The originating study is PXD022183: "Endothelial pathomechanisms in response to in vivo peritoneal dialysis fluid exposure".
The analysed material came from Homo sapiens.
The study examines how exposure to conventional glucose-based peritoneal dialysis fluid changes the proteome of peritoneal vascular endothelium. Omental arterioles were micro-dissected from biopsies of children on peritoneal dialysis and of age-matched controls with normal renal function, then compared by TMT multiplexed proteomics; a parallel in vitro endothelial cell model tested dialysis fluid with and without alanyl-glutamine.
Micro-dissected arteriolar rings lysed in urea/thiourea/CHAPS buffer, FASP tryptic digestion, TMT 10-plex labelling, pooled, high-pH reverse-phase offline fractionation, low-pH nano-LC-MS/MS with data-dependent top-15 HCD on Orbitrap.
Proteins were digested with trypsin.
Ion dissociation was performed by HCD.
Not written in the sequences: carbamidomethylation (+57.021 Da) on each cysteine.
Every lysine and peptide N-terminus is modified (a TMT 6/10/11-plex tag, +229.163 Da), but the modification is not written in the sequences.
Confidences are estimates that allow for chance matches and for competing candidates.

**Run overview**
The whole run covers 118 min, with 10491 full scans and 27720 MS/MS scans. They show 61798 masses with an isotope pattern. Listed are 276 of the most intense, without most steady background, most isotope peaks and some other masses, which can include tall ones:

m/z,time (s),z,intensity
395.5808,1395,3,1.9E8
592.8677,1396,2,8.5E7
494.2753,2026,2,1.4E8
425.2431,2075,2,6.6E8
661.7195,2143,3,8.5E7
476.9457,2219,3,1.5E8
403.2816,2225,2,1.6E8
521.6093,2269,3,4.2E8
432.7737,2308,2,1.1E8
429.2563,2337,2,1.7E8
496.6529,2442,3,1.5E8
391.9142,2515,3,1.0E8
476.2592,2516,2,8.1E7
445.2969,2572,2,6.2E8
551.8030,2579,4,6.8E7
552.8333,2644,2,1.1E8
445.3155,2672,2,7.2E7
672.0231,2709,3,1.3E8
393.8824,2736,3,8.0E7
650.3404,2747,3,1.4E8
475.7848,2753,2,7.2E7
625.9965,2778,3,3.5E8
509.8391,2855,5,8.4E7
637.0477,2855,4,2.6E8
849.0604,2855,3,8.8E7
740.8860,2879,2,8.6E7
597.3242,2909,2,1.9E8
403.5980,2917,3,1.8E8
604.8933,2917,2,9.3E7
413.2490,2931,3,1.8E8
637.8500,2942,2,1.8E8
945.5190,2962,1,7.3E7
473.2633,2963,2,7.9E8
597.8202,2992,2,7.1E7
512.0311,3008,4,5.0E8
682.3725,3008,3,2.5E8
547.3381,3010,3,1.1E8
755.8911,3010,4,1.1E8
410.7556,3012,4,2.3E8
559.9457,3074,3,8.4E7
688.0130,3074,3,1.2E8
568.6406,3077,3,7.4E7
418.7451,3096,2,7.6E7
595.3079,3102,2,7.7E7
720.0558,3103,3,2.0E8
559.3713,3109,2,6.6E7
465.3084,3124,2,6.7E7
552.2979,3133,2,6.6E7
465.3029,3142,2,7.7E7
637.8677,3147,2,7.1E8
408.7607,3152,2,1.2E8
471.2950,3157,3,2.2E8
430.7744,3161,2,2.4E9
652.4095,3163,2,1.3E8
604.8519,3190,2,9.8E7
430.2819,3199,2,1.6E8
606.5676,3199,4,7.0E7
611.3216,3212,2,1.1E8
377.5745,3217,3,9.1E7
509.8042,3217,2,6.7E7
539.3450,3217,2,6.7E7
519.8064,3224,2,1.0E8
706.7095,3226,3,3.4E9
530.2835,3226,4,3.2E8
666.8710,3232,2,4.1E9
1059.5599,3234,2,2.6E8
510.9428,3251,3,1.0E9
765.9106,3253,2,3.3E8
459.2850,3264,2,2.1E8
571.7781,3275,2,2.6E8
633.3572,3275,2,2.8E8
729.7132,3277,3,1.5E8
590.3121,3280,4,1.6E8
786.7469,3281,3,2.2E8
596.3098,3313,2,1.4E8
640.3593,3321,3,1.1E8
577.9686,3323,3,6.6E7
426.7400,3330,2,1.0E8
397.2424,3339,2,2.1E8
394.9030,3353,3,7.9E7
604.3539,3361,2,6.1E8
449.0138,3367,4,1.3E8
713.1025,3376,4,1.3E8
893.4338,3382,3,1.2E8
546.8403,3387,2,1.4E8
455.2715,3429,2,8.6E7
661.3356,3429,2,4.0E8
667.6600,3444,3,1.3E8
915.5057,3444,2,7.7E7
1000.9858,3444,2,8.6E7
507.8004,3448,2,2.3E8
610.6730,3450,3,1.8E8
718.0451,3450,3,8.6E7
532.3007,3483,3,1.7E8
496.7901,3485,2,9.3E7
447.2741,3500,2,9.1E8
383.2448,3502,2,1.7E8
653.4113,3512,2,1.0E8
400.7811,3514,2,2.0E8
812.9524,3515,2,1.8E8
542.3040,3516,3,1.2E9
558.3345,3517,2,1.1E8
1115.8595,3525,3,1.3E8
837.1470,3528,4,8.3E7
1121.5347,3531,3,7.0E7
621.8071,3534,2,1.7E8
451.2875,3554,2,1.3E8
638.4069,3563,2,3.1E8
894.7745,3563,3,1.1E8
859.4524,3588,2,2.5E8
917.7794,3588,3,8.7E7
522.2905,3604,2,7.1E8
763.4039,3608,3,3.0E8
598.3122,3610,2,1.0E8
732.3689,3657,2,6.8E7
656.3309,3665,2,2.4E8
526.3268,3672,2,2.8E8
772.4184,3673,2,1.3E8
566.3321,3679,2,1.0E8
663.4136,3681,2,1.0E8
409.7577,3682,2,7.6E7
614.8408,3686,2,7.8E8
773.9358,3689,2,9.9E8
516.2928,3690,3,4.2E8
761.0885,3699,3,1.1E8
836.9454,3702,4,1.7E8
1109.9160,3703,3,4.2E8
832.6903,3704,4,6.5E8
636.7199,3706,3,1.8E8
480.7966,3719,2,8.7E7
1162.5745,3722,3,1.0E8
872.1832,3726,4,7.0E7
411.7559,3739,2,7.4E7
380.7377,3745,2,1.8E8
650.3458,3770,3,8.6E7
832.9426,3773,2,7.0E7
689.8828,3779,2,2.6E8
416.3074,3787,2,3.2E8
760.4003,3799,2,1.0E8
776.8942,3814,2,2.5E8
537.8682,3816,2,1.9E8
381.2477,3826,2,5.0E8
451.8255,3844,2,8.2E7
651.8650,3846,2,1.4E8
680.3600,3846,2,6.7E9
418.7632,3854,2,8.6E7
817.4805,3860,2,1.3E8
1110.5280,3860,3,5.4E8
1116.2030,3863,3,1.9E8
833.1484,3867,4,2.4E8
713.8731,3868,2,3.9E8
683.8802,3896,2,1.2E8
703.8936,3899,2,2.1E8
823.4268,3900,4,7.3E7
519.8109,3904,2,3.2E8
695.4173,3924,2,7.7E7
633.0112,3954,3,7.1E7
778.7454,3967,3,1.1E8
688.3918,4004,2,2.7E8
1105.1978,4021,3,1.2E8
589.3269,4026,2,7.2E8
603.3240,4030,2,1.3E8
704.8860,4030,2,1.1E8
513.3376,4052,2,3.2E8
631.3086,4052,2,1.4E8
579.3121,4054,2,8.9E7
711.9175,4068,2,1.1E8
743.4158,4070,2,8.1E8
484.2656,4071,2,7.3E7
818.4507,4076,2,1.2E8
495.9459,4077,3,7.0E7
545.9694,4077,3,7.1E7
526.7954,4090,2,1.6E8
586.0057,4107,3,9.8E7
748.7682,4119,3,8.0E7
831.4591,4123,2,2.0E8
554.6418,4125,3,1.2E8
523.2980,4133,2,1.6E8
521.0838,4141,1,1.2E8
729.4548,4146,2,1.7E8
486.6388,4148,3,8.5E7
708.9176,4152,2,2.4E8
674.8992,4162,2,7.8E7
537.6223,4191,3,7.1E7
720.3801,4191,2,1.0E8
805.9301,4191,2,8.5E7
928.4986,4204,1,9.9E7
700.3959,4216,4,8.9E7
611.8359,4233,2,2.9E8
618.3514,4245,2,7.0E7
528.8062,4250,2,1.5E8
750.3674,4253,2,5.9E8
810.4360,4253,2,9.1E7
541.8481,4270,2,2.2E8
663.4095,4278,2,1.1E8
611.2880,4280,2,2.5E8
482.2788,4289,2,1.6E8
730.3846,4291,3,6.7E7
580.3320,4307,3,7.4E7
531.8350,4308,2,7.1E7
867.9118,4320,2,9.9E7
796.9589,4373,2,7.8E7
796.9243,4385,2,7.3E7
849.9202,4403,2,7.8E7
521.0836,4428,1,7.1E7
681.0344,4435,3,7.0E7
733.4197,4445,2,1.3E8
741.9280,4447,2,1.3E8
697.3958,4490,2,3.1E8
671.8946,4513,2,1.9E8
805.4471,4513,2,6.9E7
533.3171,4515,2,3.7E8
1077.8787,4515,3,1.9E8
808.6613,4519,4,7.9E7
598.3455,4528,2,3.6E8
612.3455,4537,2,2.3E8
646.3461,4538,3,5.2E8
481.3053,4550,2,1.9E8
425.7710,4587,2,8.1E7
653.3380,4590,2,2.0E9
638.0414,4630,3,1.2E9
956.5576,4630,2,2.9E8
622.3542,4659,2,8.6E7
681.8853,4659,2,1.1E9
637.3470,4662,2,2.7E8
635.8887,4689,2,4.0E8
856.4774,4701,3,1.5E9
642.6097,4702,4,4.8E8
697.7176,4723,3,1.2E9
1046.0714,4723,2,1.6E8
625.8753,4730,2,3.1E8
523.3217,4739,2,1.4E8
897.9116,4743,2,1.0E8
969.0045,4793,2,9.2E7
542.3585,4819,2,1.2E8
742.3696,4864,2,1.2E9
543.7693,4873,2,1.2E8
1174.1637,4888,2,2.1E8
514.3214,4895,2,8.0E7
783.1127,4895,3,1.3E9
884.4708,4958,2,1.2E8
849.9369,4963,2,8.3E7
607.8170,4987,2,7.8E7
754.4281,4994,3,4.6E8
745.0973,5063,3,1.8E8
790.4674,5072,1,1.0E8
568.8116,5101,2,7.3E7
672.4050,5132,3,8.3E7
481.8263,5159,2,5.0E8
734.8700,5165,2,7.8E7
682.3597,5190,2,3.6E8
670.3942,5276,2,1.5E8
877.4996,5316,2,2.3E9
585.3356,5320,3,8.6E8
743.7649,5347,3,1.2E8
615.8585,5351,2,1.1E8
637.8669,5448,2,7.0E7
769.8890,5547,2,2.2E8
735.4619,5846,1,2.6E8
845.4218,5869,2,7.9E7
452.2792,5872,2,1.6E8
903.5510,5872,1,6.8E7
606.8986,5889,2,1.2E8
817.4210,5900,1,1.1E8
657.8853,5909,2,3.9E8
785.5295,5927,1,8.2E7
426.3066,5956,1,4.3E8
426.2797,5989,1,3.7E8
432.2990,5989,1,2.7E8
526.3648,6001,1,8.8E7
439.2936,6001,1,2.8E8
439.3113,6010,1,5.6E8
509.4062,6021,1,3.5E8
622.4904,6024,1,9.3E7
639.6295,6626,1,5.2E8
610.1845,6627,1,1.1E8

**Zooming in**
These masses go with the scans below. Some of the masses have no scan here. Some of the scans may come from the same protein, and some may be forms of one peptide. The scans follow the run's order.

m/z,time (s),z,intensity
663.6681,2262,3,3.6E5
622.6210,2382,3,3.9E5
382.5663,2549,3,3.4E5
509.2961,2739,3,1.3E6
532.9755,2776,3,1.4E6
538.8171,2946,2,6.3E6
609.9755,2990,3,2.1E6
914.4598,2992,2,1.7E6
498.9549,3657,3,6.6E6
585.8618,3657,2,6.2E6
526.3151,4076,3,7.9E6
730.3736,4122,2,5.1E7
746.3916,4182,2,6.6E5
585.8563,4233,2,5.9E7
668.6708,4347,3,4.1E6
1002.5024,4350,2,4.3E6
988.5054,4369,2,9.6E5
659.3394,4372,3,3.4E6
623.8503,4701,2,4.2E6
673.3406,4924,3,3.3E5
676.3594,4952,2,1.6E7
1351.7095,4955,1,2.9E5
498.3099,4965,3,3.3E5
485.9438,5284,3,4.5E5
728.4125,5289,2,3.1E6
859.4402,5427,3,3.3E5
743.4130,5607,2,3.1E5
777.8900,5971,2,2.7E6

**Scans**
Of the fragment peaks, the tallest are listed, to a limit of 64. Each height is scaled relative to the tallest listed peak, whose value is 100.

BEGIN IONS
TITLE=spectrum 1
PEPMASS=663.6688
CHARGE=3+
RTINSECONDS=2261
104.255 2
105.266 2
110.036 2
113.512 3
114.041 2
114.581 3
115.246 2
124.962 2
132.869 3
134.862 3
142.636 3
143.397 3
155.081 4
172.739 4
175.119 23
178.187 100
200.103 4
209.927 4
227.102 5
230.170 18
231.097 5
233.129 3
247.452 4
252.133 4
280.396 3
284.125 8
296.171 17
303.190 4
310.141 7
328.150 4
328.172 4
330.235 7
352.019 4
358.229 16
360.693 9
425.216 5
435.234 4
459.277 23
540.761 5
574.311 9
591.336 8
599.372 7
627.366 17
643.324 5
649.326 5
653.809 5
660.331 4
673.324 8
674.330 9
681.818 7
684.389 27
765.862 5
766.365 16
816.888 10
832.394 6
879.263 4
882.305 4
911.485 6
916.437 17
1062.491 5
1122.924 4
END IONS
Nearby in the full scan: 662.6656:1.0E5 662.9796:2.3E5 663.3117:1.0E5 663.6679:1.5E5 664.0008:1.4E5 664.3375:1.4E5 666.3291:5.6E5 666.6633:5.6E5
Best match: QTPAGPETEEEPYRR [almost certain, 99%]
Source protein: Metaxin-1 (MTX1, Q13505)
Matched peaks: 175.12 is y1, 230.17 is intact tag, 284.13 is int GPE, 296.17 is y4^2, 310.14 is int PET-18, 328.15 is int PET, 330.24 is a1, 358.23 is b1, 360.69 is y5^2, 425.22 is y6^2, 459.28 is b2, 574.31 is y4-17, 591.34 is y4, 599.37 is a4, 627.37 is b4, 681.82 is y11^2, 684.39 is b5, 765.86 is y13^2, 832.39 is y6-17, 1062.49 is y8-17

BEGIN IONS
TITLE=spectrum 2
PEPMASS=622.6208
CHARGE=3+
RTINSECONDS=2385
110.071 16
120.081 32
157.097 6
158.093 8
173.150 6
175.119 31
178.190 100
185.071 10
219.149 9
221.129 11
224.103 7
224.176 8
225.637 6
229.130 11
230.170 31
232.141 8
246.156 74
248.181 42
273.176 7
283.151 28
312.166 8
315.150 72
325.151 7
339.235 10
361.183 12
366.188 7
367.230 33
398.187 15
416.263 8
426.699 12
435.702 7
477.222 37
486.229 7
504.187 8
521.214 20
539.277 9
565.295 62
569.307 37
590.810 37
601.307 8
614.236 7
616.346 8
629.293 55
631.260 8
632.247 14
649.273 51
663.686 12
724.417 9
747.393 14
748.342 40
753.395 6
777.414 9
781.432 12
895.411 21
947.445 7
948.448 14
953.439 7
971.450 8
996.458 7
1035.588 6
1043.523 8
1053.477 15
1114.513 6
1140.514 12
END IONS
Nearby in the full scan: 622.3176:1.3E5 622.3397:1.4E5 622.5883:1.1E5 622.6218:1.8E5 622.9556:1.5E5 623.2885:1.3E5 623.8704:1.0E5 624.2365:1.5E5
Best match: HM[+15.9949]DPSGTFVQCDAR [almost certain, 99%]
Source protein: Proteasome subunit alpha type-5 (PSMA5, P28066)
Matched peaks: 110.07 is H immonium, 120.08 is F immonium, 158.09 is y1-17, 175.12 is y1, 229.13 is y2-17, 230.17 is intact tag, 246.16 is y2, 315.15 is b3^2, 339.24 is a1, 361.18 is y3, 367.23 is b1, 398.19 is b5-18^2, 426.70 is b6-18^2, 435.70 is b6^2, 477.22 is b7-18^2, 486.23 is b7^2, 504.19 is y4-17, 521.21 is y4, 565.30 is b3-64, 629.29 is b3, 631.26 is y5-18, 632.25 is y5-17, 649.27 is y5, 748.34 is y6, 895.41 is y7, 953.44 is b7-18, 971.45 is b7, 996.46 is y8, 1053.48 is y9, 1140.51 is y10

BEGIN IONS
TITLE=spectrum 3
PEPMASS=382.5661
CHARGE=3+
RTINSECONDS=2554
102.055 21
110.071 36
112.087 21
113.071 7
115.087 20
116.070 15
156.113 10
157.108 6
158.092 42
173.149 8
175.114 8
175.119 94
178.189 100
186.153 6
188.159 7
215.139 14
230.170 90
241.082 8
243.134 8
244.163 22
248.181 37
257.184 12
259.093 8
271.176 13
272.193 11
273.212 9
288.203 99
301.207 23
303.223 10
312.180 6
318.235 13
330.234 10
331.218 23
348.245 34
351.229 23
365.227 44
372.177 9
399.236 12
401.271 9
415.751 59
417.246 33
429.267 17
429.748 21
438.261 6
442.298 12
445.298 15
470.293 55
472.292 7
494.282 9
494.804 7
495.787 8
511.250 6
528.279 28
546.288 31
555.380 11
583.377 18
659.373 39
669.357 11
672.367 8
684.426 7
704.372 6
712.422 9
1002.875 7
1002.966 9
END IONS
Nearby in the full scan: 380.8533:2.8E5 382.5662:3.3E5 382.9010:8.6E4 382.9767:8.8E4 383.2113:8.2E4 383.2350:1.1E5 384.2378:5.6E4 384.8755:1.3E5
Best match: TRLEEIR [highly likely, 90%]; TRIEELR [less likely, 5%]
Source protein: Deoxyribose-phosphate aldolase (DERA, Q9Y315) (or a close relative)
Matched peaks, taking the likeliest candidate: 102.06 is E immonium, 112.09 is R-17 immonium, 157.11 is y1-18, 158.09 is y1-17, 175.12 is y1, 215.14 is int LE-28, 230.17 is intact tag, 241.08 is int EE-18, 243.13 is int LE, 244.16 is b2^2, 259.09 is int EE, 271.18 is y2-17, 288.20 is y2, 303.22 is a1, 331.22 is b1, 365.23 is b4^2, 372.18 is int LEE, 399.24 is y3-18, 417.25 is y3, 429.75 is b5^2, 470.29 is b2-17, 528.28 is y4-18, 546.29 is y4, 583.38 is b3-17, 659.37 is y5, 712.42 is b4-17

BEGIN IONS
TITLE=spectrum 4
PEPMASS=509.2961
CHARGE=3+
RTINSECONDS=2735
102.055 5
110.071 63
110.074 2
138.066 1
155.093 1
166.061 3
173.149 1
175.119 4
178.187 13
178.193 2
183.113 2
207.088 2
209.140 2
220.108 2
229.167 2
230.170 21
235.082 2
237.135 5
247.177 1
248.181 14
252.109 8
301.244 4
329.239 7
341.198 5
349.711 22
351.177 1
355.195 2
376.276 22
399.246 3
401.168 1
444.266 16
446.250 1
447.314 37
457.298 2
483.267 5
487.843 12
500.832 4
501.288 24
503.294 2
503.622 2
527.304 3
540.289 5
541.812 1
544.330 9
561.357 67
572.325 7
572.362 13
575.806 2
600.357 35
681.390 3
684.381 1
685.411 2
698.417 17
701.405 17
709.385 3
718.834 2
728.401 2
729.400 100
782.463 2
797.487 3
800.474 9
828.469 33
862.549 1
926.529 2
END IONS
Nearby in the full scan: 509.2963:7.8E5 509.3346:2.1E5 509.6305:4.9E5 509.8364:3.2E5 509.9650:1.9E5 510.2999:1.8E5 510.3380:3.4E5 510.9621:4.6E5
Best match: VDGVEVHNAK [almost certain, 99%]
Source protein: Immunoglobulin heavy constant gamma 3 (IGHG3, P01860) (or a close relative)
Matched peaks: 102.06 is E immonium, 110.07 is H immonium, 209.14 is int VH-28, 230.17 is intact tag, 237.14 is int VH, 252.11 is int HN, 301.24 is a1, 329.24 is b1, 341.20 is y4-17^2, 349.71 is y4^2, 351.18 is int VHN, 376.28 is y1, 399.25 is y5^2, 401.17 is int DGVE, 444.27 is b2, 447.31 is y2, 483.27 is b7^2, 501.29 is b3, 503.29 is precursor-18^3, 503.62 is precursor-17^3, 540.29 is b8^2, 541.81 is y8^2, 544.33 is y3-17, 561.36 is y3, 572.36 is a4, 575.81 is b9^2, 600.36 is b4, 681.39 is y4-17, 698.42 is y4, 701.41 is a5, 729.40 is b5, 797.49 is y5, 800.47 is a6, 828.47 is b6, 926.53 is y6

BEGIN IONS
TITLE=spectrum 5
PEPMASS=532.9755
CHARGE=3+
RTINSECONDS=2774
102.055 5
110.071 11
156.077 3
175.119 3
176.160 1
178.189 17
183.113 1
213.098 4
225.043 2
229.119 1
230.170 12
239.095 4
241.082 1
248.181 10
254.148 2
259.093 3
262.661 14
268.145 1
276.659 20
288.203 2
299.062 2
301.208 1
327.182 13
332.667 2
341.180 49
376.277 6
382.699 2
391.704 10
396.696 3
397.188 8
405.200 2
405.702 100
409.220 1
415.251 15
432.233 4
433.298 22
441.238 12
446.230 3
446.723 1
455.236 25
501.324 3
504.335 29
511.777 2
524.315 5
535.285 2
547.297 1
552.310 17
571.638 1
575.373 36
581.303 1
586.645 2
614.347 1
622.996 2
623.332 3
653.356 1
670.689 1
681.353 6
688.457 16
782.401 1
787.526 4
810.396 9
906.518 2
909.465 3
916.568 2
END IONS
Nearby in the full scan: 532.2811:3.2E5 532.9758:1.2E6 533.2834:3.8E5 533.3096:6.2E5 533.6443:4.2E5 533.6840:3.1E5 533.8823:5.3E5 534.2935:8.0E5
Best match: ANHEEVLAAGK [almost certain, 99%]
Source protein: Purine nucleoside phosphorylase (PNP, P00491)
Matched peaks: 102.06 is E immonium, 110.07 is H immonium, 229.12 is int EV, 230.17 is intact tag, 241.08 is int EE-18, 259.09 is int EE, 268.15 is b3-17^2, 276.66 is b3^2, 301.21 is b1, 332.67 is b4-17^2, 341.18 is b4^2, 376.28 is y1, 396.70 is b5-18^2, 397.19 is b5-17^2, 405.70 is b5^2, 415.25 is b2, 433.30 is y2, 446.23 is b6-18^2, 446.72 is b6-17^2, 455.24 is b6^2, 504.34 is y3, 511.78 is b7^2, 524.32 is a3, 535.29 is b3-17, 547.30 is b8^2, 552.31 is b3, 575.37 is y4, 653.36 is a4, 681.35 is b4, 688.46 is y5, 782.40 is a5, 787.53 is y6, 810.40 is b5, 909.47 is b6, 916.57 is y7

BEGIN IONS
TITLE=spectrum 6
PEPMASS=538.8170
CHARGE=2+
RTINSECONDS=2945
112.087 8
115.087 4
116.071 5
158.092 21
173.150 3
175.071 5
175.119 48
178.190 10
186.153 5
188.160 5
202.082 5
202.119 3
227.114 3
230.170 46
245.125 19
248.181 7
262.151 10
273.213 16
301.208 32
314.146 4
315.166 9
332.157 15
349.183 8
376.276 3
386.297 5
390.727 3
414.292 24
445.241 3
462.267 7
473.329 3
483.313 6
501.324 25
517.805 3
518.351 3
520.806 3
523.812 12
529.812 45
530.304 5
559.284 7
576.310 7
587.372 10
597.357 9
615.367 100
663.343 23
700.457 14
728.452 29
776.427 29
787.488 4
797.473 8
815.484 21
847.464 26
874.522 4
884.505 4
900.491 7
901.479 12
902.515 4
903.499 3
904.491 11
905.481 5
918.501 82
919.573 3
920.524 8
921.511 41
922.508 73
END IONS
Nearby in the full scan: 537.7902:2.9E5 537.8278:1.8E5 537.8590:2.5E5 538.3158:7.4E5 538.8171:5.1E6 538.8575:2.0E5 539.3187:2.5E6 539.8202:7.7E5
Best match: ALSNLSSR [almost certain, 99%]
Source protein: Phosphatidate cytidylyltransferase 2 (CDS2, O95674)
Matched peaks: 112.09 is R-17 immonium, 158.09 is y1-17, 175.07 is int SS, 175.12 is y1, 202.08 is int SN, 230.17 is intact tag, 245.13 is y2-17, 262.15 is y2, 273.21 is a1, 301.21 is b1, 315.17 is int LSN, 332.16 is y3-17, 349.18 is y3, 386.30 is a2, 414.29 is b2, 445.24 is y4-17, 462.27 is y4, 473.33 is a3, 483.31 is b3-18, 501.32 is b3, 529.81 is precursor-18^2, 530.30 is precursor-17^2, 559.28 is y5-17, 576.31 is y5, 587.37 is a4, 597.36 is b4-18, 615.37 is b4, 663.34 is y6, 700.46 is a5, 728.45 is b5, 776.43 is y7, 787.49 is a6, 797.47 is b6-18, 815.48 is b6, 874.52 is a7, 884.51 is b7-18, 902.52 is b7

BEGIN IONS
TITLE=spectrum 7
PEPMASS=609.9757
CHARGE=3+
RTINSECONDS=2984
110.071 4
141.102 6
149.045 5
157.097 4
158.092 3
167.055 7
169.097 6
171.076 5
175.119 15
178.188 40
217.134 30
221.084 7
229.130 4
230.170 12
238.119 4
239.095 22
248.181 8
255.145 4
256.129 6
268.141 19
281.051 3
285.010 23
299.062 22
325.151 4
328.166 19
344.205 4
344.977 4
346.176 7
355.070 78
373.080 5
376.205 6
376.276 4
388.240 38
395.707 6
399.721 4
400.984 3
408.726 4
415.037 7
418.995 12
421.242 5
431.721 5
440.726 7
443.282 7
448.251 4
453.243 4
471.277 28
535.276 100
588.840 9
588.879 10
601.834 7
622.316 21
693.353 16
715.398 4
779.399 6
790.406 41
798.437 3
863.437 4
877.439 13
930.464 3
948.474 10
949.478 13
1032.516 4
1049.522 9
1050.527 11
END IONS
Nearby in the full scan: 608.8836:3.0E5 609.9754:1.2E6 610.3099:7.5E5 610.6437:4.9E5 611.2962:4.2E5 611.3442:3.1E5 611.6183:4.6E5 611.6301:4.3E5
Best match: SAM[+15.9949]PFTASPASSTTAR [almost certain, 99%]
Source protein: PDZ and LIM domain protein 1 (PDLIM1, O00151)
Matched peaks: 158.09 is y1-17, 175.12 is y1, 229.13 is y2-17, 230.17 is intact tag, 238.12 is int ASP-18, 256.13 is int ASP, 328.17 is int PFT-18, 346.18 is int PFT, 388.24 is b2, 395.71 is y8^2, 448.25 is y4, 471.28 is b3-64, 535.28 is b3, 622.32 is y6, 693.35 is y7, 715.40 is b5-64, 779.40 is b5, 790.41 is y8, 877.44 is y9, 930.46 is y10-18, 948.47 is y10, 1049.52 is y11, 1050.53 is y11 M+1

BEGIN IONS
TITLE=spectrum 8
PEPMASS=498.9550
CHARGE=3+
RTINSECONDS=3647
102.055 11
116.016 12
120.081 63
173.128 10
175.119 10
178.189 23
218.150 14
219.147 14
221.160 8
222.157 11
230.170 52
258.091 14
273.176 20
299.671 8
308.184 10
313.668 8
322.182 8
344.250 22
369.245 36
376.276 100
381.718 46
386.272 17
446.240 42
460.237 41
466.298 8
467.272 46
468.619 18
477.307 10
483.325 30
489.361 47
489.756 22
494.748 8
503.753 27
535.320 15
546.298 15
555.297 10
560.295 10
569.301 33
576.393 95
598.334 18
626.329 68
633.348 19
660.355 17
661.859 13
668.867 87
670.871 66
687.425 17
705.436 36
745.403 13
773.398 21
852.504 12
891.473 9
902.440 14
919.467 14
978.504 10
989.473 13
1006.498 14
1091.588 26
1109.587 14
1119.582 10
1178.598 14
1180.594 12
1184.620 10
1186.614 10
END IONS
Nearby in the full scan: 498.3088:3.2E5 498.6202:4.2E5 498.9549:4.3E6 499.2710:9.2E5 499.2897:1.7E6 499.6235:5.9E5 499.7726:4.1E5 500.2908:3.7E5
Best match: RPCFESLK [almost certain, 99%]
Source protein: Afamin (AFM, P43652)
Matched peaks: 102.06 is E immonium, 120.08 is F immonium, 230.17 is intact tag, 258.09 is int PC, 313.67 is b3-17^2, 322.18 is b3^2, 376.28 is y1, 386.27 is b1, 460.24 is b5^2, 466.30 is b2-17, 483.33 is b2, 489.36 is y2, 494.75 is b6-18^2, 503.75 is b6^2, 546.30 is y7-18^2, 555.30 is y7^2, 560.30 is b7^2, 576.39 is y3, 626.33 is b3-17, 687.43 is y4-18, 705.44 is y4, 773.40 is b4-17, 852.50 is y5, 891.47 is a5, 902.44 is b5-17, 919.47 is b5, 978.50 is a6, 989.47 is b6-17, 1006.50 is b6, 1091.59 is a7, 1109.59 is y7, 1119.58 is b7

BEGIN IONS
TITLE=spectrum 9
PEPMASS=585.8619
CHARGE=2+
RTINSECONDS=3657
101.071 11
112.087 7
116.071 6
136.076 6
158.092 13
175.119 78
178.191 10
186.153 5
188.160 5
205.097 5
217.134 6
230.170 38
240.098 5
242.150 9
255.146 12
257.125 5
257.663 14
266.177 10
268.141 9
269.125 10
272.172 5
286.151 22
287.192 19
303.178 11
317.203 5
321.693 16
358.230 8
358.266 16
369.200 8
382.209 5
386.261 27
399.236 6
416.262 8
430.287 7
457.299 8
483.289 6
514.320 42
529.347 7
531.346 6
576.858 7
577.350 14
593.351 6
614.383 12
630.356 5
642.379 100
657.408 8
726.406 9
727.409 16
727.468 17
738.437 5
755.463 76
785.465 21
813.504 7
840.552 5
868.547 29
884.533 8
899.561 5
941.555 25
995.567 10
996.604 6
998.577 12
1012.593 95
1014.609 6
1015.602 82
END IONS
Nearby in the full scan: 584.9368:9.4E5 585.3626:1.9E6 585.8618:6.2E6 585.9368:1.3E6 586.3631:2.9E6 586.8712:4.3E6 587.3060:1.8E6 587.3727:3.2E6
Best match: GVQQLIQR [almost certain, 99%]
Source protein: Xaa-Pro aminopeptidase 3 (XPNPEP3, Q9NQH7)
Matched peaks: 101.07 is Q immonium, 112.09 is R-17 immonium, 158.09 is y1-17, 175.12 is y1, 230.17 is intact tag, 242.15 is int QL, 257.13 is int QQ, 286.15 is y2-17, 287.19 is b1, 303.18 is y2, 358.27 is a2, 386.26 is b2, 399.24 is y3-17, 416.26 is y3, 514.32 is b3, 529.35 is y4, 576.86 is precursor-18^2, 577.35 is precursor-17^2, 614.38 is a4, 642.38 is b4, 657.41 is y5, 727.47 is a5, 738.44 is b5-17, 755.46 is b5, 785.47 is y6, 840.55 is a6, 868.55 is b6, 884.53 is y7, 996.60 is b7

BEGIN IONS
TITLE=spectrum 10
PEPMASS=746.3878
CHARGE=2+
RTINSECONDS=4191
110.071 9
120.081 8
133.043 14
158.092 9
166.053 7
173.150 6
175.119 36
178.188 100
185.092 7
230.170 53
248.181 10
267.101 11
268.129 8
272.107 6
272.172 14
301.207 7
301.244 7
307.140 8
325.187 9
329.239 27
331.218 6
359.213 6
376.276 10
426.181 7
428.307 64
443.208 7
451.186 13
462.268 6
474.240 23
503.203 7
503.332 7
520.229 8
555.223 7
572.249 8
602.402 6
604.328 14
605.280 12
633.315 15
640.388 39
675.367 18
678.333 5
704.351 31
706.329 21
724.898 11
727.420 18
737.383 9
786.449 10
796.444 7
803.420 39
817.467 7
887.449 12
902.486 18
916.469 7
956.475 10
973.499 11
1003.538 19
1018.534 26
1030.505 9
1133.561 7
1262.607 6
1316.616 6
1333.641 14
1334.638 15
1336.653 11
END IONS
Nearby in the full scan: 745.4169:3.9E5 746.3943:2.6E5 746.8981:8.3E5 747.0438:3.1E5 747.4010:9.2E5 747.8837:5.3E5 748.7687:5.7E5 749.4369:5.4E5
Best match: EDMTPLNLSSR [almost certain, 99%]
Source protein: Protein Wiz (WIZ, O95785)
Matched peaks: 158.09 is y1-17, 175.12 is y1, 230.17 is intact tag, 331.22 is a1, 359.21 is b1, 462.27 is y4, 474.24 is b2, 605.28 is b3, 678.33 is a4, 706.33 is b4, 737.38 is precursor-18^2, 786.45 is y7, 916.47 is b6, 1018.53 is y9, 1030.51 is b7, 1133.56 is y10

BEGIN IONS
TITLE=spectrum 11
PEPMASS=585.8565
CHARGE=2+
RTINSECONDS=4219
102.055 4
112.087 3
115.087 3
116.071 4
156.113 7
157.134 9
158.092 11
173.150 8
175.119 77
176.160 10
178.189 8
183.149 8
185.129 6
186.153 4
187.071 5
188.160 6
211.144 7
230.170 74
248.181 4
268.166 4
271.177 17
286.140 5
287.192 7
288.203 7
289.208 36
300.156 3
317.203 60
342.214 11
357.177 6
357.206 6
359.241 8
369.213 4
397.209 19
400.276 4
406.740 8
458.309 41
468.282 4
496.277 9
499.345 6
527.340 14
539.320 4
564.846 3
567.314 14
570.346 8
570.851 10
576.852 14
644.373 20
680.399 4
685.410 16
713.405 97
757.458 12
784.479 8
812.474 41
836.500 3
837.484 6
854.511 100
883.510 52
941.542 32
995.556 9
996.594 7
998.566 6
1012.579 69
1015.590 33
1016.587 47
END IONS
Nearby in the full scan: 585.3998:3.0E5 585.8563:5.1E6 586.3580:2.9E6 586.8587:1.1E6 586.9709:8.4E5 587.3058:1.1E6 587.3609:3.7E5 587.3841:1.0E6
Best match: SPLGEVAIR [almost certain, 99%]
Source protein: Copine-3 (CPNE3, O75131)
Matched peaks: 102.06 is E immonium, 112.09 is R-17 immonium, 157.13 is int AI-28, 158.09 is y1-17, 175.12 is y1, 183.15 is int PL-28, 185.13 is int AI, 187.07 is int GE, 211.14 is int PL, 230.17 is intact tag, 268.17 is int PLG, 271.18 is y2-17, 286.14 is int GEV, 288.20 is y2, 289.21 is a1, 300.16 is int LGE, 317.20 is b1, 342.21 is y3-17, 357.18 is int GEVA, 359.24 is y3, 397.21 is int PLGE, 458.31 is y4, 496.28 is int PLGEV, 499.35 is a3, 527.34 is b3, 567.31 is int PLGEVA, 576.85 is precursor-18^2, 644.37 is y6, 685.41 is a5, 713.41 is b5, 757.46 is y7, 784.48 is a6, 812.47 is b6, 836.50 is y8-18, 837.48 is y8-17, 854.51 is y8, 883.51 is b7, 996.59 is b8

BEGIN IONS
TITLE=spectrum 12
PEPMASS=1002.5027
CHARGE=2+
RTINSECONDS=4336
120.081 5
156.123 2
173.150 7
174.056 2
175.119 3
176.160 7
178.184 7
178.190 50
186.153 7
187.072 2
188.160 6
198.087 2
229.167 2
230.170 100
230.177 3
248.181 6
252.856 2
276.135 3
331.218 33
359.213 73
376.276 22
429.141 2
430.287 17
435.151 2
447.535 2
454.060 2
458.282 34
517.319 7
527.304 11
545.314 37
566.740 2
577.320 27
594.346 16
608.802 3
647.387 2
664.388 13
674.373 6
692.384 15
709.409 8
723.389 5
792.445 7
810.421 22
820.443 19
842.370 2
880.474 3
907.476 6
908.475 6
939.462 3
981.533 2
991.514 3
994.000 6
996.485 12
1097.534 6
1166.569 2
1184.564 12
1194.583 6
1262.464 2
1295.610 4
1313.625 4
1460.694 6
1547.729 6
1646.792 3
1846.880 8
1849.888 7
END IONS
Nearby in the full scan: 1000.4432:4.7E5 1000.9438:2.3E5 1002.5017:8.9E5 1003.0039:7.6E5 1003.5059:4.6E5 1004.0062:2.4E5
Best match: EVSFQSTGESEW[+31.9898]K [highly likely, 90%]
Source protein: Complement component 1 Q subcomponent-binding protein, mitochondrial (C1QBP, Q07021)
Matched peaks: 120.08 is F immonium, 187.07 is int GE, 230.17 is intact tag, 276.14 is int FQ, 331.22 is a1, 359.21 is b1, 376.28 is y1, 430.29 is a2, 435.15 is int SEW[+31.9898], 458.28 is b2, 517.32 is a3, 527.30 is b3-18, 545.31 is b3, 577.32 is y2-17, 594.35 is y2, 664.39 is a4, 674.37 is b4-18, 692.38 is b4, 723.39 is y3, 792.45 is a5, 810.42 is y4, 820.44 is b5, 907.48 is b6, 908.48 is b6 M+1, 939.46 is y5, 996.49 is y6, 1097.53 is y7, 1184.56 is y8, 1194.58 is b9

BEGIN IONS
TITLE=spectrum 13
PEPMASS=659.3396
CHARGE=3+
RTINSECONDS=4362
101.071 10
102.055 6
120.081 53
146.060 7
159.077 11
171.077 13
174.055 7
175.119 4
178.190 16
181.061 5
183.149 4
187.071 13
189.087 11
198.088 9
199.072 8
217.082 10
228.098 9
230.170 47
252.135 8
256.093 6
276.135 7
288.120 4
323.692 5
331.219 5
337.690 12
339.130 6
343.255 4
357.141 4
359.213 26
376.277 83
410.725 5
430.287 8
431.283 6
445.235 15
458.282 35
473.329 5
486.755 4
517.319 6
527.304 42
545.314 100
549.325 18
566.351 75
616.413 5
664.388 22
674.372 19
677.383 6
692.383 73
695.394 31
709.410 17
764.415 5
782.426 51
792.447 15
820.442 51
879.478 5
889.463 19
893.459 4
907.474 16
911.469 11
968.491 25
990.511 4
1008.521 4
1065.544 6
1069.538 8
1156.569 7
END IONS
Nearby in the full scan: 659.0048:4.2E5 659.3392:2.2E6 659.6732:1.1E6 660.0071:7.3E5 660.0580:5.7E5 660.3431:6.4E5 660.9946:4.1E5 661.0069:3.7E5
Relative to scan 12, the neutral mass is about 27.99 Da lighter. Shared peaks include scan 12's b1, b2, b3, b4, b5, b6 and y1. Shifted by that mass: that scan's y2 to 566.35, y3 to 695.39, y4 to 782.43, y5 to 911.47, y6 to 968.49.
Best match: EVSFQSTGESEW[+3.9949]K [highly likely, 90%]
Source protein: Complement component 1 Q subcomponent-binding protein, mitochondrial (C1QBP, Q07021)
Matched peaks: 101.07 is Q immonium, 102.06 is E immonium, 120.08 is F immonium, 159.08 is int TG, 171.08 is int ST-18, 187.07 is int GE, 189.09 is int ST, 199.07 is int ES-18, 217.08 is int ES, 230.17 is intact tag, 276.14 is int FQ, 288.12 is int TGE, 331.22 is a1, 359.21 is b1, 376.28 is y1, 430.29 is a2, 458.28 is b2, 517.32 is a3, 527.30 is b3-18, 545.31 is b3, 549.33 is y2-17, 566.35 is y2, 664.39 is a4, 674.37 is b4-18, 677.38 is y3-18, 692.38 is b4, 695.39 is y3, 764.42 is y4-18, 782.43 is y4, 792.45 is a5, 820.44 is b5, 879.48 is a6, 889.46 is b6-18, 893.46 is y5-18, 907.47 is b6, 911.47 is y5, 968.49 is y6, 990.51 is b7-18, 1008.52 is b7, 1065.54 is b8, 1069.54 is y7, 1156.57 is y8

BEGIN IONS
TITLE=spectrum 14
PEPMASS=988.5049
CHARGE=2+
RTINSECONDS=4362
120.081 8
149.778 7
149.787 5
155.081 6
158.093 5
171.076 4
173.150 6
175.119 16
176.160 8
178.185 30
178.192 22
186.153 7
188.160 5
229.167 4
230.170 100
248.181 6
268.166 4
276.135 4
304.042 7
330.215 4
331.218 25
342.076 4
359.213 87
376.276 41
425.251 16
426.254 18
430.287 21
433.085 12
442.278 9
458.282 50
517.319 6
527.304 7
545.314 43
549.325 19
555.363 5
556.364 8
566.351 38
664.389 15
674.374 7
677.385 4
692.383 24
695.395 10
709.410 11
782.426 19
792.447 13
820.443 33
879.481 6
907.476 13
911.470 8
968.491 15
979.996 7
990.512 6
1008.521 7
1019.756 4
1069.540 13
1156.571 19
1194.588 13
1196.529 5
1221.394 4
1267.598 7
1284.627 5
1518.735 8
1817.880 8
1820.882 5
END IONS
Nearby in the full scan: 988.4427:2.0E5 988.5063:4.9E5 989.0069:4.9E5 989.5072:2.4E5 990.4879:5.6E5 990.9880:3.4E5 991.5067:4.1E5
Same neutral mass as scan 13, in a different charge state and at about the same time. The peaks in common include that scan's y1, y2, y3, y4, y5, y6, y7 and y8.
Best match: EVSFQSTGESEW[+3.9949]K [highly likely, 90%]
Source protein: Complement component 1 Q subcomponent-binding protein, mitochondrial (C1QBP, Q07021)
Matched peaks: 120.08 is F immonium, 230.17 is intact tag, 276.14 is int FQ, 331.22 is a1, 359.21 is b1, 376.28 is y1, 430.29 is a2, 458.28 is b2, 517.32 is a3, 527.30 is b3-18, 545.31 is b3, 549.33 is y2-17, 566.35 is y2, 664.39 is a4, 674.37 is b4-18, 677.39 is y3-18, 692.38 is b4, 695.40 is y3, 782.43 is y4, 792.45 is a5, 820.44 is b5, 879.48 is a6, 907.48 is b6, 911.47 is y5, 968.49 is y6, 980.00 is precursor-17^2, 990.51 is b7-18, 1008.52 is b7, 1069.54 is y7, 1156.57 is y8, 1194.59 is b9, 1267.60 is y9-17, 1284.63 is y9, 1518.74 is y11

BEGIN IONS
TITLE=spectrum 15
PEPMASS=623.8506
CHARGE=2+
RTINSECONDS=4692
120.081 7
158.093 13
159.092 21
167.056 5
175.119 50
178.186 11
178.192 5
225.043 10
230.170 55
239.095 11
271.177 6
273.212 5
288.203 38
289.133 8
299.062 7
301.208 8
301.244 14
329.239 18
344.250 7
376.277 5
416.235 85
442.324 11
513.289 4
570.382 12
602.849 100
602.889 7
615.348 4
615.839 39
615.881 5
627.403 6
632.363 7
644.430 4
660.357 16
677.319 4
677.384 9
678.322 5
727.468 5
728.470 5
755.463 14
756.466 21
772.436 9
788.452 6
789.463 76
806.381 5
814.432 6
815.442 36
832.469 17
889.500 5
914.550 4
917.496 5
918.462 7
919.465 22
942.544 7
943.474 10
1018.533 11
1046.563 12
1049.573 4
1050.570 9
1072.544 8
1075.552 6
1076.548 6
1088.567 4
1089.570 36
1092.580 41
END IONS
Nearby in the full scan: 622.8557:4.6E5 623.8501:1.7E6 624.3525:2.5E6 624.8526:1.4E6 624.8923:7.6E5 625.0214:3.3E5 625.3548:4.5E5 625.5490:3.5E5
Best match: VLQGQWMR [almost certain, 98%]
Source protein: Cytochrome b-c1 complex subunit 1, mitochondrial (UQCRC1, P31930)
Matched peaks: 158.09 is y1-17, 159.09 is W immonium, 175.12 is y1, 230.17 is intact tag, 289.13 is y2-17, 301.24 is a1, 329.24 is b1, 442.32 is b2, 570.38 is b3, 627.40 is b4, 677.32 is y5, 727.47 is a5, 755.46 is b5, 918.46 is y7

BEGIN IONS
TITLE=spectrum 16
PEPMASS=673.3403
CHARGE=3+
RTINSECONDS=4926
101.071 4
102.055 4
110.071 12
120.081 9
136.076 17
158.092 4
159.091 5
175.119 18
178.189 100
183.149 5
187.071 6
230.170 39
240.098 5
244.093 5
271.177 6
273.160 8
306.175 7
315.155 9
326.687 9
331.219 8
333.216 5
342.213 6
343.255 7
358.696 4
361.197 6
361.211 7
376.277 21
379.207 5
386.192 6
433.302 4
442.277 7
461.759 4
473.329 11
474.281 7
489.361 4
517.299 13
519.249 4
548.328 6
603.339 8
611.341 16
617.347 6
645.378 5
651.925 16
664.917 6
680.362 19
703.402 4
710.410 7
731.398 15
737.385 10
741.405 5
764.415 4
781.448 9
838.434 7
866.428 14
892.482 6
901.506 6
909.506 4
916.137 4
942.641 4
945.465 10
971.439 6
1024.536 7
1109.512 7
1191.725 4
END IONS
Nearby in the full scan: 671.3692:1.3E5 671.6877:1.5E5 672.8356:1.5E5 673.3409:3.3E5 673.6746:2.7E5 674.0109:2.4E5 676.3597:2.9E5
Best match: TWYGEQDQAVHLWR [almost certain, 99%]
Source protein: Protein NipSnap homolog 2 (NIPSNAP2, O75323) (or a close relative)
Matched peaks: 101.07 is Q immonium, 102.06 is E immonium, 110.07 is H immonium, 136.08 is Y immonium, 158.09 is y1-17, 159.09 is W immonium, 175.12 is y1, 230.17 is intact tag, 306.18 is y4^2, 331.22 is b1, 361.20 is y2, 474.28 is y3, 517.30 is b2, 611.34 is y4, 680.36 is b3, 710.41 is y5, 737.39 is b4, 764.42 is y6-17, 781.45 is y6, 838.43 is a5, 866.43 is b5, 892.48 is y7-17, 909.51 is y7, 1024.54 is y8, 1109.51 is b7

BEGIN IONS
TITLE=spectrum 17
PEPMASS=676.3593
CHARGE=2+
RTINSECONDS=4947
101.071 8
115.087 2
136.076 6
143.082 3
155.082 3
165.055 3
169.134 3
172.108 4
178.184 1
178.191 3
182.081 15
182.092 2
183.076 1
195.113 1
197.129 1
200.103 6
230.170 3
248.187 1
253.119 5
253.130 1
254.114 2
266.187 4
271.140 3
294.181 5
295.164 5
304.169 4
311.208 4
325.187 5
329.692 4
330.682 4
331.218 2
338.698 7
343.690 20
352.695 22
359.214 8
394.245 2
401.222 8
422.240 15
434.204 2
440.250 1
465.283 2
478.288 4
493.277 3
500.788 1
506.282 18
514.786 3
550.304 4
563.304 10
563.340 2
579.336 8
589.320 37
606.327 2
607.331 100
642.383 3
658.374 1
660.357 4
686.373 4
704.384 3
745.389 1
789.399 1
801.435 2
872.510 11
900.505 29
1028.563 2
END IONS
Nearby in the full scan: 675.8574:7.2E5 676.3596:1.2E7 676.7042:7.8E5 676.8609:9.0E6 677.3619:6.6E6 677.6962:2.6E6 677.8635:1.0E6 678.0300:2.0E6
Best match: EFTPPVQAAY [almost certain, 99%]
Source protein: Hemoglobin subunit beta (HBB, P68871) (or a close relative)
Matched peaks: 101.07 is Q immonium, 115.09 is int AA-28, 136.08 is Y immonium, 143.08 is int AA, 169.13 is int PV-28, 172.11 is int QA-28, 182.08 is y1, 195.11 is int PP, 197.13 is int PV, 200.10 is int QA, 230.17 is intact tag, 253.12 is y2, 271.14 is int QAA, 294.18 is int PPV, 325.19 is int PVQ, 331.22 is a1, 359.21 is b1, 422.24 is int PPVQ, 434.20 is y4-18, 478.29 is a2, 493.28 is int PPVQA, 506.28 is b2, 579.34 is a3, 589.32 is b3-18, 607.33 is b3, 686.37 is b4-18, 704.38 is b4, 745.39 is y7, 801.44 is b5, 872.51 is a6, 900.51 is b6, 1028.56 is b7

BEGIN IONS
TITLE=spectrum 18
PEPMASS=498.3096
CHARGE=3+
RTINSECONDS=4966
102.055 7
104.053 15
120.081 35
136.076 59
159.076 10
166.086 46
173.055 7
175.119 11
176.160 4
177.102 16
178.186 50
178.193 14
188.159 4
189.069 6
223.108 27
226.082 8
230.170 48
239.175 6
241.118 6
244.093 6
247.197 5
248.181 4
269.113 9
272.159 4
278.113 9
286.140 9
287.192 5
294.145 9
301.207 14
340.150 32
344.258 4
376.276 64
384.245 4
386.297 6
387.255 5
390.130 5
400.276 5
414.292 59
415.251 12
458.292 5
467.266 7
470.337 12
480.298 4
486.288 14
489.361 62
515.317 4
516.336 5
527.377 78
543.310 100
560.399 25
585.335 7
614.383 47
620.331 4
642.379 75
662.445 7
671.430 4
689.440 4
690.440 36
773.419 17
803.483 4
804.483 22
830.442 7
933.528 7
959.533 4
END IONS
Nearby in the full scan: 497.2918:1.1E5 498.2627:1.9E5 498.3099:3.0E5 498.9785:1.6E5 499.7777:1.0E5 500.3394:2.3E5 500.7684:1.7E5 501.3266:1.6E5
Best match: ALIYNEALK [almost certain, 99%]
Source protein: Protein S100-A6 (S100A6, P06703)
Matched peaks: 102.06 is E immonium, 136.08 is Y immonium, 230.17 is intact tag, 301.21 is b1, 376.28 is y1, 386.30 is a2, 414.29 is b2, 489.36 is y2, 527.38 is b3, 560.40 is y3, 662.45 is a4, 671.43 is y4-18, 689.44 is y4, 690.44 is b4, 803.48 is y5, 804.48 is b5, 933.53 is b6

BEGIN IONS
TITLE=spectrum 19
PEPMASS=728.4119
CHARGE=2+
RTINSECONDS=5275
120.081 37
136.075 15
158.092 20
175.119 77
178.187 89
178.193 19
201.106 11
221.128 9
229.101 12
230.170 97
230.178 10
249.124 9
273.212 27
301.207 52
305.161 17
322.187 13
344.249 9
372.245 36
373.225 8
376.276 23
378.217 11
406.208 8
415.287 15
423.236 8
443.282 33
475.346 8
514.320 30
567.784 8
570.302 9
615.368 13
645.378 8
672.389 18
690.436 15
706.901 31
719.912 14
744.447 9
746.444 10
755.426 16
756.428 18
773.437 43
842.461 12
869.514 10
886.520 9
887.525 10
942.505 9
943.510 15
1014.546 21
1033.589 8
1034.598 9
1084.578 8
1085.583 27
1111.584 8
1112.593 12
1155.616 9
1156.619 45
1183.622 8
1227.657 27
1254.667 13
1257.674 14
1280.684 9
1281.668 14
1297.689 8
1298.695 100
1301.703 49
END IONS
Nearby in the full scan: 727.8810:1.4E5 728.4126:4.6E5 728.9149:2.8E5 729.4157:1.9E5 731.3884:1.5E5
Best match: AAAATGTIFTFR [almost certain, 99%]
Source protein: Plasma serine protease inhibitor (SERPINA5, P05154)
Matched peaks: 120.08 is F immonium, 158.09 is y1-17, 175.12 is y1, 230.17 is intact tag, 273.21 is a1, 301.21 is b1, 305.16 is y2-17, 322.19 is y2, 344.25 is a2, 372.25 is b2, 406.21 is y3-17, 415.29 is a3, 423.24 is y3, 443.28 is b3, 514.32 is b4, 570.30 is y4, 615.37 is b5, 672.39 is b6, 755.43 is b7-18, 773.44 is b7, 886.52 is b8, 887.53 is b8 M+1, 942.51 is y8, 1033.59 is b9, 1034.60 is b9 M+1, 1084.58 is y10, 1155.62 is y11

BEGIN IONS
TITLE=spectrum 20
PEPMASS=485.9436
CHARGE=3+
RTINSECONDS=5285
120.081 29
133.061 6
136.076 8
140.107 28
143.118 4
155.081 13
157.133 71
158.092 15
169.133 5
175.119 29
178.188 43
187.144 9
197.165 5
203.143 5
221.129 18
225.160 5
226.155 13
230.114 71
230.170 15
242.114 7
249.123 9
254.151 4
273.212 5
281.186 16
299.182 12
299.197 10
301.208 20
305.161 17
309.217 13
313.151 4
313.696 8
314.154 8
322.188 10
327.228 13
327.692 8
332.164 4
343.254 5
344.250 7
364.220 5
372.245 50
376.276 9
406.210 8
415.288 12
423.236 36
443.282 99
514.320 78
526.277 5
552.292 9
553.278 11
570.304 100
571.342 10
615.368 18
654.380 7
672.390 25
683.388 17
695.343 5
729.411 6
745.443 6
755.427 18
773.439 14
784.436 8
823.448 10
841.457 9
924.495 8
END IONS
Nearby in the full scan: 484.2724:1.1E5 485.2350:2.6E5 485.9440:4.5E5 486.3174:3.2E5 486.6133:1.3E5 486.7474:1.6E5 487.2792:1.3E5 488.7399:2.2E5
Same neutral mass as scan 19, in a different charge state and at about the same time. The peaks in common include that scan's b4, b5, b6, b7, y1, y2, y3 and y4.
Best match: AAAATGTIFTFR [almost certain, 99%]
Source protein: Plasma serine protease inhibitor (SERPINA5, P05154)
Matched peaks: 120.08 is F immonium, 158.09 is y1-17, 175.12 is y1, 221.13 is int FT-28, 230.11 is int ATG, 230.17 is intact tag, 249.12 is int FT, 273.21 is a1, 301.21 is b1, 305.16 is y2-17, 322.19 is y2, 344.25 is a2, 372.25 is b2, 406.21 is y3-17, 415.29 is a3, 423.24 is y3, 443.28 is b3, 514.32 is b4, 552.29 is y4-18, 553.28 is y4-17, 570.30 is y4, 615.37 is b5, 654.38 is b6-18, 672.39 is b6, 683.39 is y5, 745.44 is a7, 755.43 is b7-18, 773.44 is b7, 784.44 is y6, 823.45 is y7-18, 841.46 is y7, 924.50 is y8-18

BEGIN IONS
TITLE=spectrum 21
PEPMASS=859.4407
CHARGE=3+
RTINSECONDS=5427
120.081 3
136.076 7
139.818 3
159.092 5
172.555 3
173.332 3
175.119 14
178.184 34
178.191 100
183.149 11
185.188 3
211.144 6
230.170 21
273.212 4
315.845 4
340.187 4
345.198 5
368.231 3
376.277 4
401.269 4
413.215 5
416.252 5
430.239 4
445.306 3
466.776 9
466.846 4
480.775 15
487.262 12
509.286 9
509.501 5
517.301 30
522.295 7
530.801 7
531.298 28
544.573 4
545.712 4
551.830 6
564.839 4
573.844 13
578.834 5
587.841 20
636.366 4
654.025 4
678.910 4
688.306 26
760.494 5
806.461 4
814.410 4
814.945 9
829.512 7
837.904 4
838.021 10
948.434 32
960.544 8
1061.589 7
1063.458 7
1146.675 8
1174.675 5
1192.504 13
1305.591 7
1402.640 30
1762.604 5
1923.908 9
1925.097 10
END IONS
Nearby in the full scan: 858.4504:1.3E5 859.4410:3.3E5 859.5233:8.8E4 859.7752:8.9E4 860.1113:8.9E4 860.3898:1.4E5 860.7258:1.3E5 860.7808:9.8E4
Best match: DKEETLPLEDGWW[+31.9898]GPGTR [more likely than not, 75%]; DKEETLPLEDGW[+31.9898]WGPGTR [less likely, 10%]
Source protein: Epoxide hydrolase 1 (EPHX1, P07099)
Matched peaks, taking the likeliest candidate: 159.09 is W immonium, 175.12 is y1, 183.15 is int LP-28, 211.14 is int LP, 230.17 is intact tag, 340.19 is int PLE, 345.20 is b1, 413.22 is y4-17, 416.25 is b3^2, 430.24 is y4, 480.78 is b4^2, 487.26 is y5, 522.30 is b5-18^2, 531.30 is b5^2, 578.83 is b6-18^2, 587.84 is b6^2, 636.37 is b7^2, 688.31 is y6-17, 814.95 is b10^2, 948.43 is y8, 960.54 is b4, 1061.59 is b5, 1063.46 is y9, 1146.68 is a6, 1174.68 is b6, 1192.50 is y10, 1305.59 is y11, 1402.64 is y12

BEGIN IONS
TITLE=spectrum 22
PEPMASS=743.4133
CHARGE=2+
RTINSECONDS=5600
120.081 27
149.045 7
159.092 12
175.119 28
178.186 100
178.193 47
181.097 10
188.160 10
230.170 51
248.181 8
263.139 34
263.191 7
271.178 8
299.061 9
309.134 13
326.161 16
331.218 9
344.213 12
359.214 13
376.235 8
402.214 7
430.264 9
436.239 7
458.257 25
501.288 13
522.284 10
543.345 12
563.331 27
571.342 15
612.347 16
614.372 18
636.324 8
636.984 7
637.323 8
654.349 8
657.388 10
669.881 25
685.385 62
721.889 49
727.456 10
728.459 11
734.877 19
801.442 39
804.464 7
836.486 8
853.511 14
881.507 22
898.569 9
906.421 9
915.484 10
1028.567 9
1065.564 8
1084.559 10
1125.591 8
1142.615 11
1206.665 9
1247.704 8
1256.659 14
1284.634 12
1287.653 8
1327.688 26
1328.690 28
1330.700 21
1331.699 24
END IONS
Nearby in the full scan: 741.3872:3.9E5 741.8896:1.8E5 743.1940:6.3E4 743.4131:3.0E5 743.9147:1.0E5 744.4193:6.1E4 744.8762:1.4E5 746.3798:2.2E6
Best match: NNLNPVWRPF [almost certain, 99%]
Source protein: Copine-3 (CPNE3, O75131)
Matched peaks: 120.08 is F immonium, 159.09 is W immonium, 230.17 is intact tag, 263.14 is y2, 344.21 is b1, 402.21 is y3-17, 430.26 is a2, 458.26 is b2, 543.35 is a3, 571.34 is b3, 612.35 is b8^2, 657.39 is a4, 685.39 is b4, 801.44 is y6, 853.51 is a6, 881.51 is b6, 915.48 is y7, 1028.57 is y8, 1125.59 is y9-17, 1142.62 is y9, 1206.67 is b8-17

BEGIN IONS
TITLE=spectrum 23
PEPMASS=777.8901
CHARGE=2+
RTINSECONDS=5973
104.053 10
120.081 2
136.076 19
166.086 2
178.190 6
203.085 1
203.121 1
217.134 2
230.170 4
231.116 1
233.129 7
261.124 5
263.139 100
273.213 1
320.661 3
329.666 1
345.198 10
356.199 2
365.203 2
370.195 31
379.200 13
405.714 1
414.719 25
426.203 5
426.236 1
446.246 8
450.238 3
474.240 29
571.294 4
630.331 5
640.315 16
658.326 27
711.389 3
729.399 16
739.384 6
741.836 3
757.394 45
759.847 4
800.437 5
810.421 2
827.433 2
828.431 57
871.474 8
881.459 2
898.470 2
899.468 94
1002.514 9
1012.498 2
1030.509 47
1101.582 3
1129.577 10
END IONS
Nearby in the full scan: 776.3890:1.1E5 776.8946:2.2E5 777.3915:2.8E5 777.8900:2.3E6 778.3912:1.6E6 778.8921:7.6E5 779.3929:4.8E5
Best match: DEPSVAAMVYPF [almost certain, 99%]
Source protein: ATP-citrate synthase (ACLY, P53396)
Matched peaks: 104.05 is M immonium, 120.08 is F immonium, 136.08 is Y immonium, 166.09 is y1, 203.09 is int AM, 203.12 is int MV-28, 230.17 is intact tag, 231.12 is int MV, 233.13 is int YP-28, 261.12 is int YP, 263.14 is y2, 345.20 is b1, 426.20 is y3, 426.24 is int PSVAA, 446.25 is a2, 474.24 is b2, 571.29 is b3, 630.33 is a4, 640.32 is b4-18, 658.33 is b4, 729.40 is a5, 739.38 is b5-18, 757.39 is b5, 800.44 is a6, 810.42 is b6-18, 828.43 is b6, 871.47 is a7, 881.46 is b7-18, 899.47 is b7, 1002.51 is a8, 1012.50 is b8-18, 1030.51 is b8, 1101.58 is a9, 1129.58 is b9

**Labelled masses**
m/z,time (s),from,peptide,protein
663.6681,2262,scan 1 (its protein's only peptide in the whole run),QTPAGPETEEEPYRR,MTX1 (rests on one peptide)
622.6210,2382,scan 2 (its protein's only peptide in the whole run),HM[+15.9949]DPSGTFVQCDAR,PSMA5 (rests on one peptide)
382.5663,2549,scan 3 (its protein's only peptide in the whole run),TRLEEIR,DERA (or a close relative) (rests on one peptide)
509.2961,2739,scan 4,VDGVEVHNAK,IGHG3 (or a close relative)
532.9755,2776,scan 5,ANHEEVLAAGK,PNP
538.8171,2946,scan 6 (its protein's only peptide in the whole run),ALSNLSSR,CDS2 (rests on one peptide)
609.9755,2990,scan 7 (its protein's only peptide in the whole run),SAM[+15.9949]PFTASPASSTTAR,PDLIM1 (rests on one peptide)
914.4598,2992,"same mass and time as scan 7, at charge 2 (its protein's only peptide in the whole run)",SAM[+15.9949]PFTASPASSTTAR,PDLIM1 (rests on one peptide)
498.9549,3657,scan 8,RPCFESLK,AFM
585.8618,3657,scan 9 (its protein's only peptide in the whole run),GVQQLIQR,XPNPEP3 (rests on one peptide)
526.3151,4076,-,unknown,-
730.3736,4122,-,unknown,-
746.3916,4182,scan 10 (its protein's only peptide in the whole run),EDMTPLNLSSR,WIZ (rests on one peptide)
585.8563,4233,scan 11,SPLGEVAIR,CPNE3
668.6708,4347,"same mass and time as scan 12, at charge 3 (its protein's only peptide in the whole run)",EVSFQSTGESEW[+31.9898]K,C1QBP (rests on one peptide)
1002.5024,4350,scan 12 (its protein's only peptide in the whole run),EVSFQSTGESEW[+31.9898]K,C1QBP (rests on one peptide)
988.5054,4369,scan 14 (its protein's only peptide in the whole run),EVSFQSTGESEW[+3.9949]K,C1QBP (rests on one peptide)
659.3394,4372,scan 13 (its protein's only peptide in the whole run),EVSFQSTGESEW[+3.9949]K,C1QBP (rests on one peptide)
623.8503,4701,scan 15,VLQGQWMR,UQCRC1
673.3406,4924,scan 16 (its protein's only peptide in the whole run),TWYGEQDQAVHLWR,NIPSNAP2 (or a close relative) (rests on one peptide)
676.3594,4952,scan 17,EFTPPVQAAY,HBB (or a close relative)
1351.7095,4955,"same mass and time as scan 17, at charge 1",EFTPPVQAAY,HBB (or a close relative)
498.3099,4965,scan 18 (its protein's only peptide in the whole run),ALIYNEALK,S100A6 (rests on one peptide)
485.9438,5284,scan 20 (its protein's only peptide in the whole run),AAAATGTIFTFR,SERPINA5 (rests on one peptide)
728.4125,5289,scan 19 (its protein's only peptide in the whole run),AAAATGTIFTFR,SERPINA5 (rests on one peptide)
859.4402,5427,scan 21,DKEETLPLEDGWW[+31.9898]GPGTR (site uncertain),EPHX1
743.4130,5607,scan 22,NNLNPVWRPF,CPNE3
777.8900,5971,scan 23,DEPSVAAMVYPF,ACLY

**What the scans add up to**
- Scans 11 and 22: 2 peptides of Copine-3 (CPNE3, O75131). These scans cover residues 185-194 and 476-484 of its 537 residues.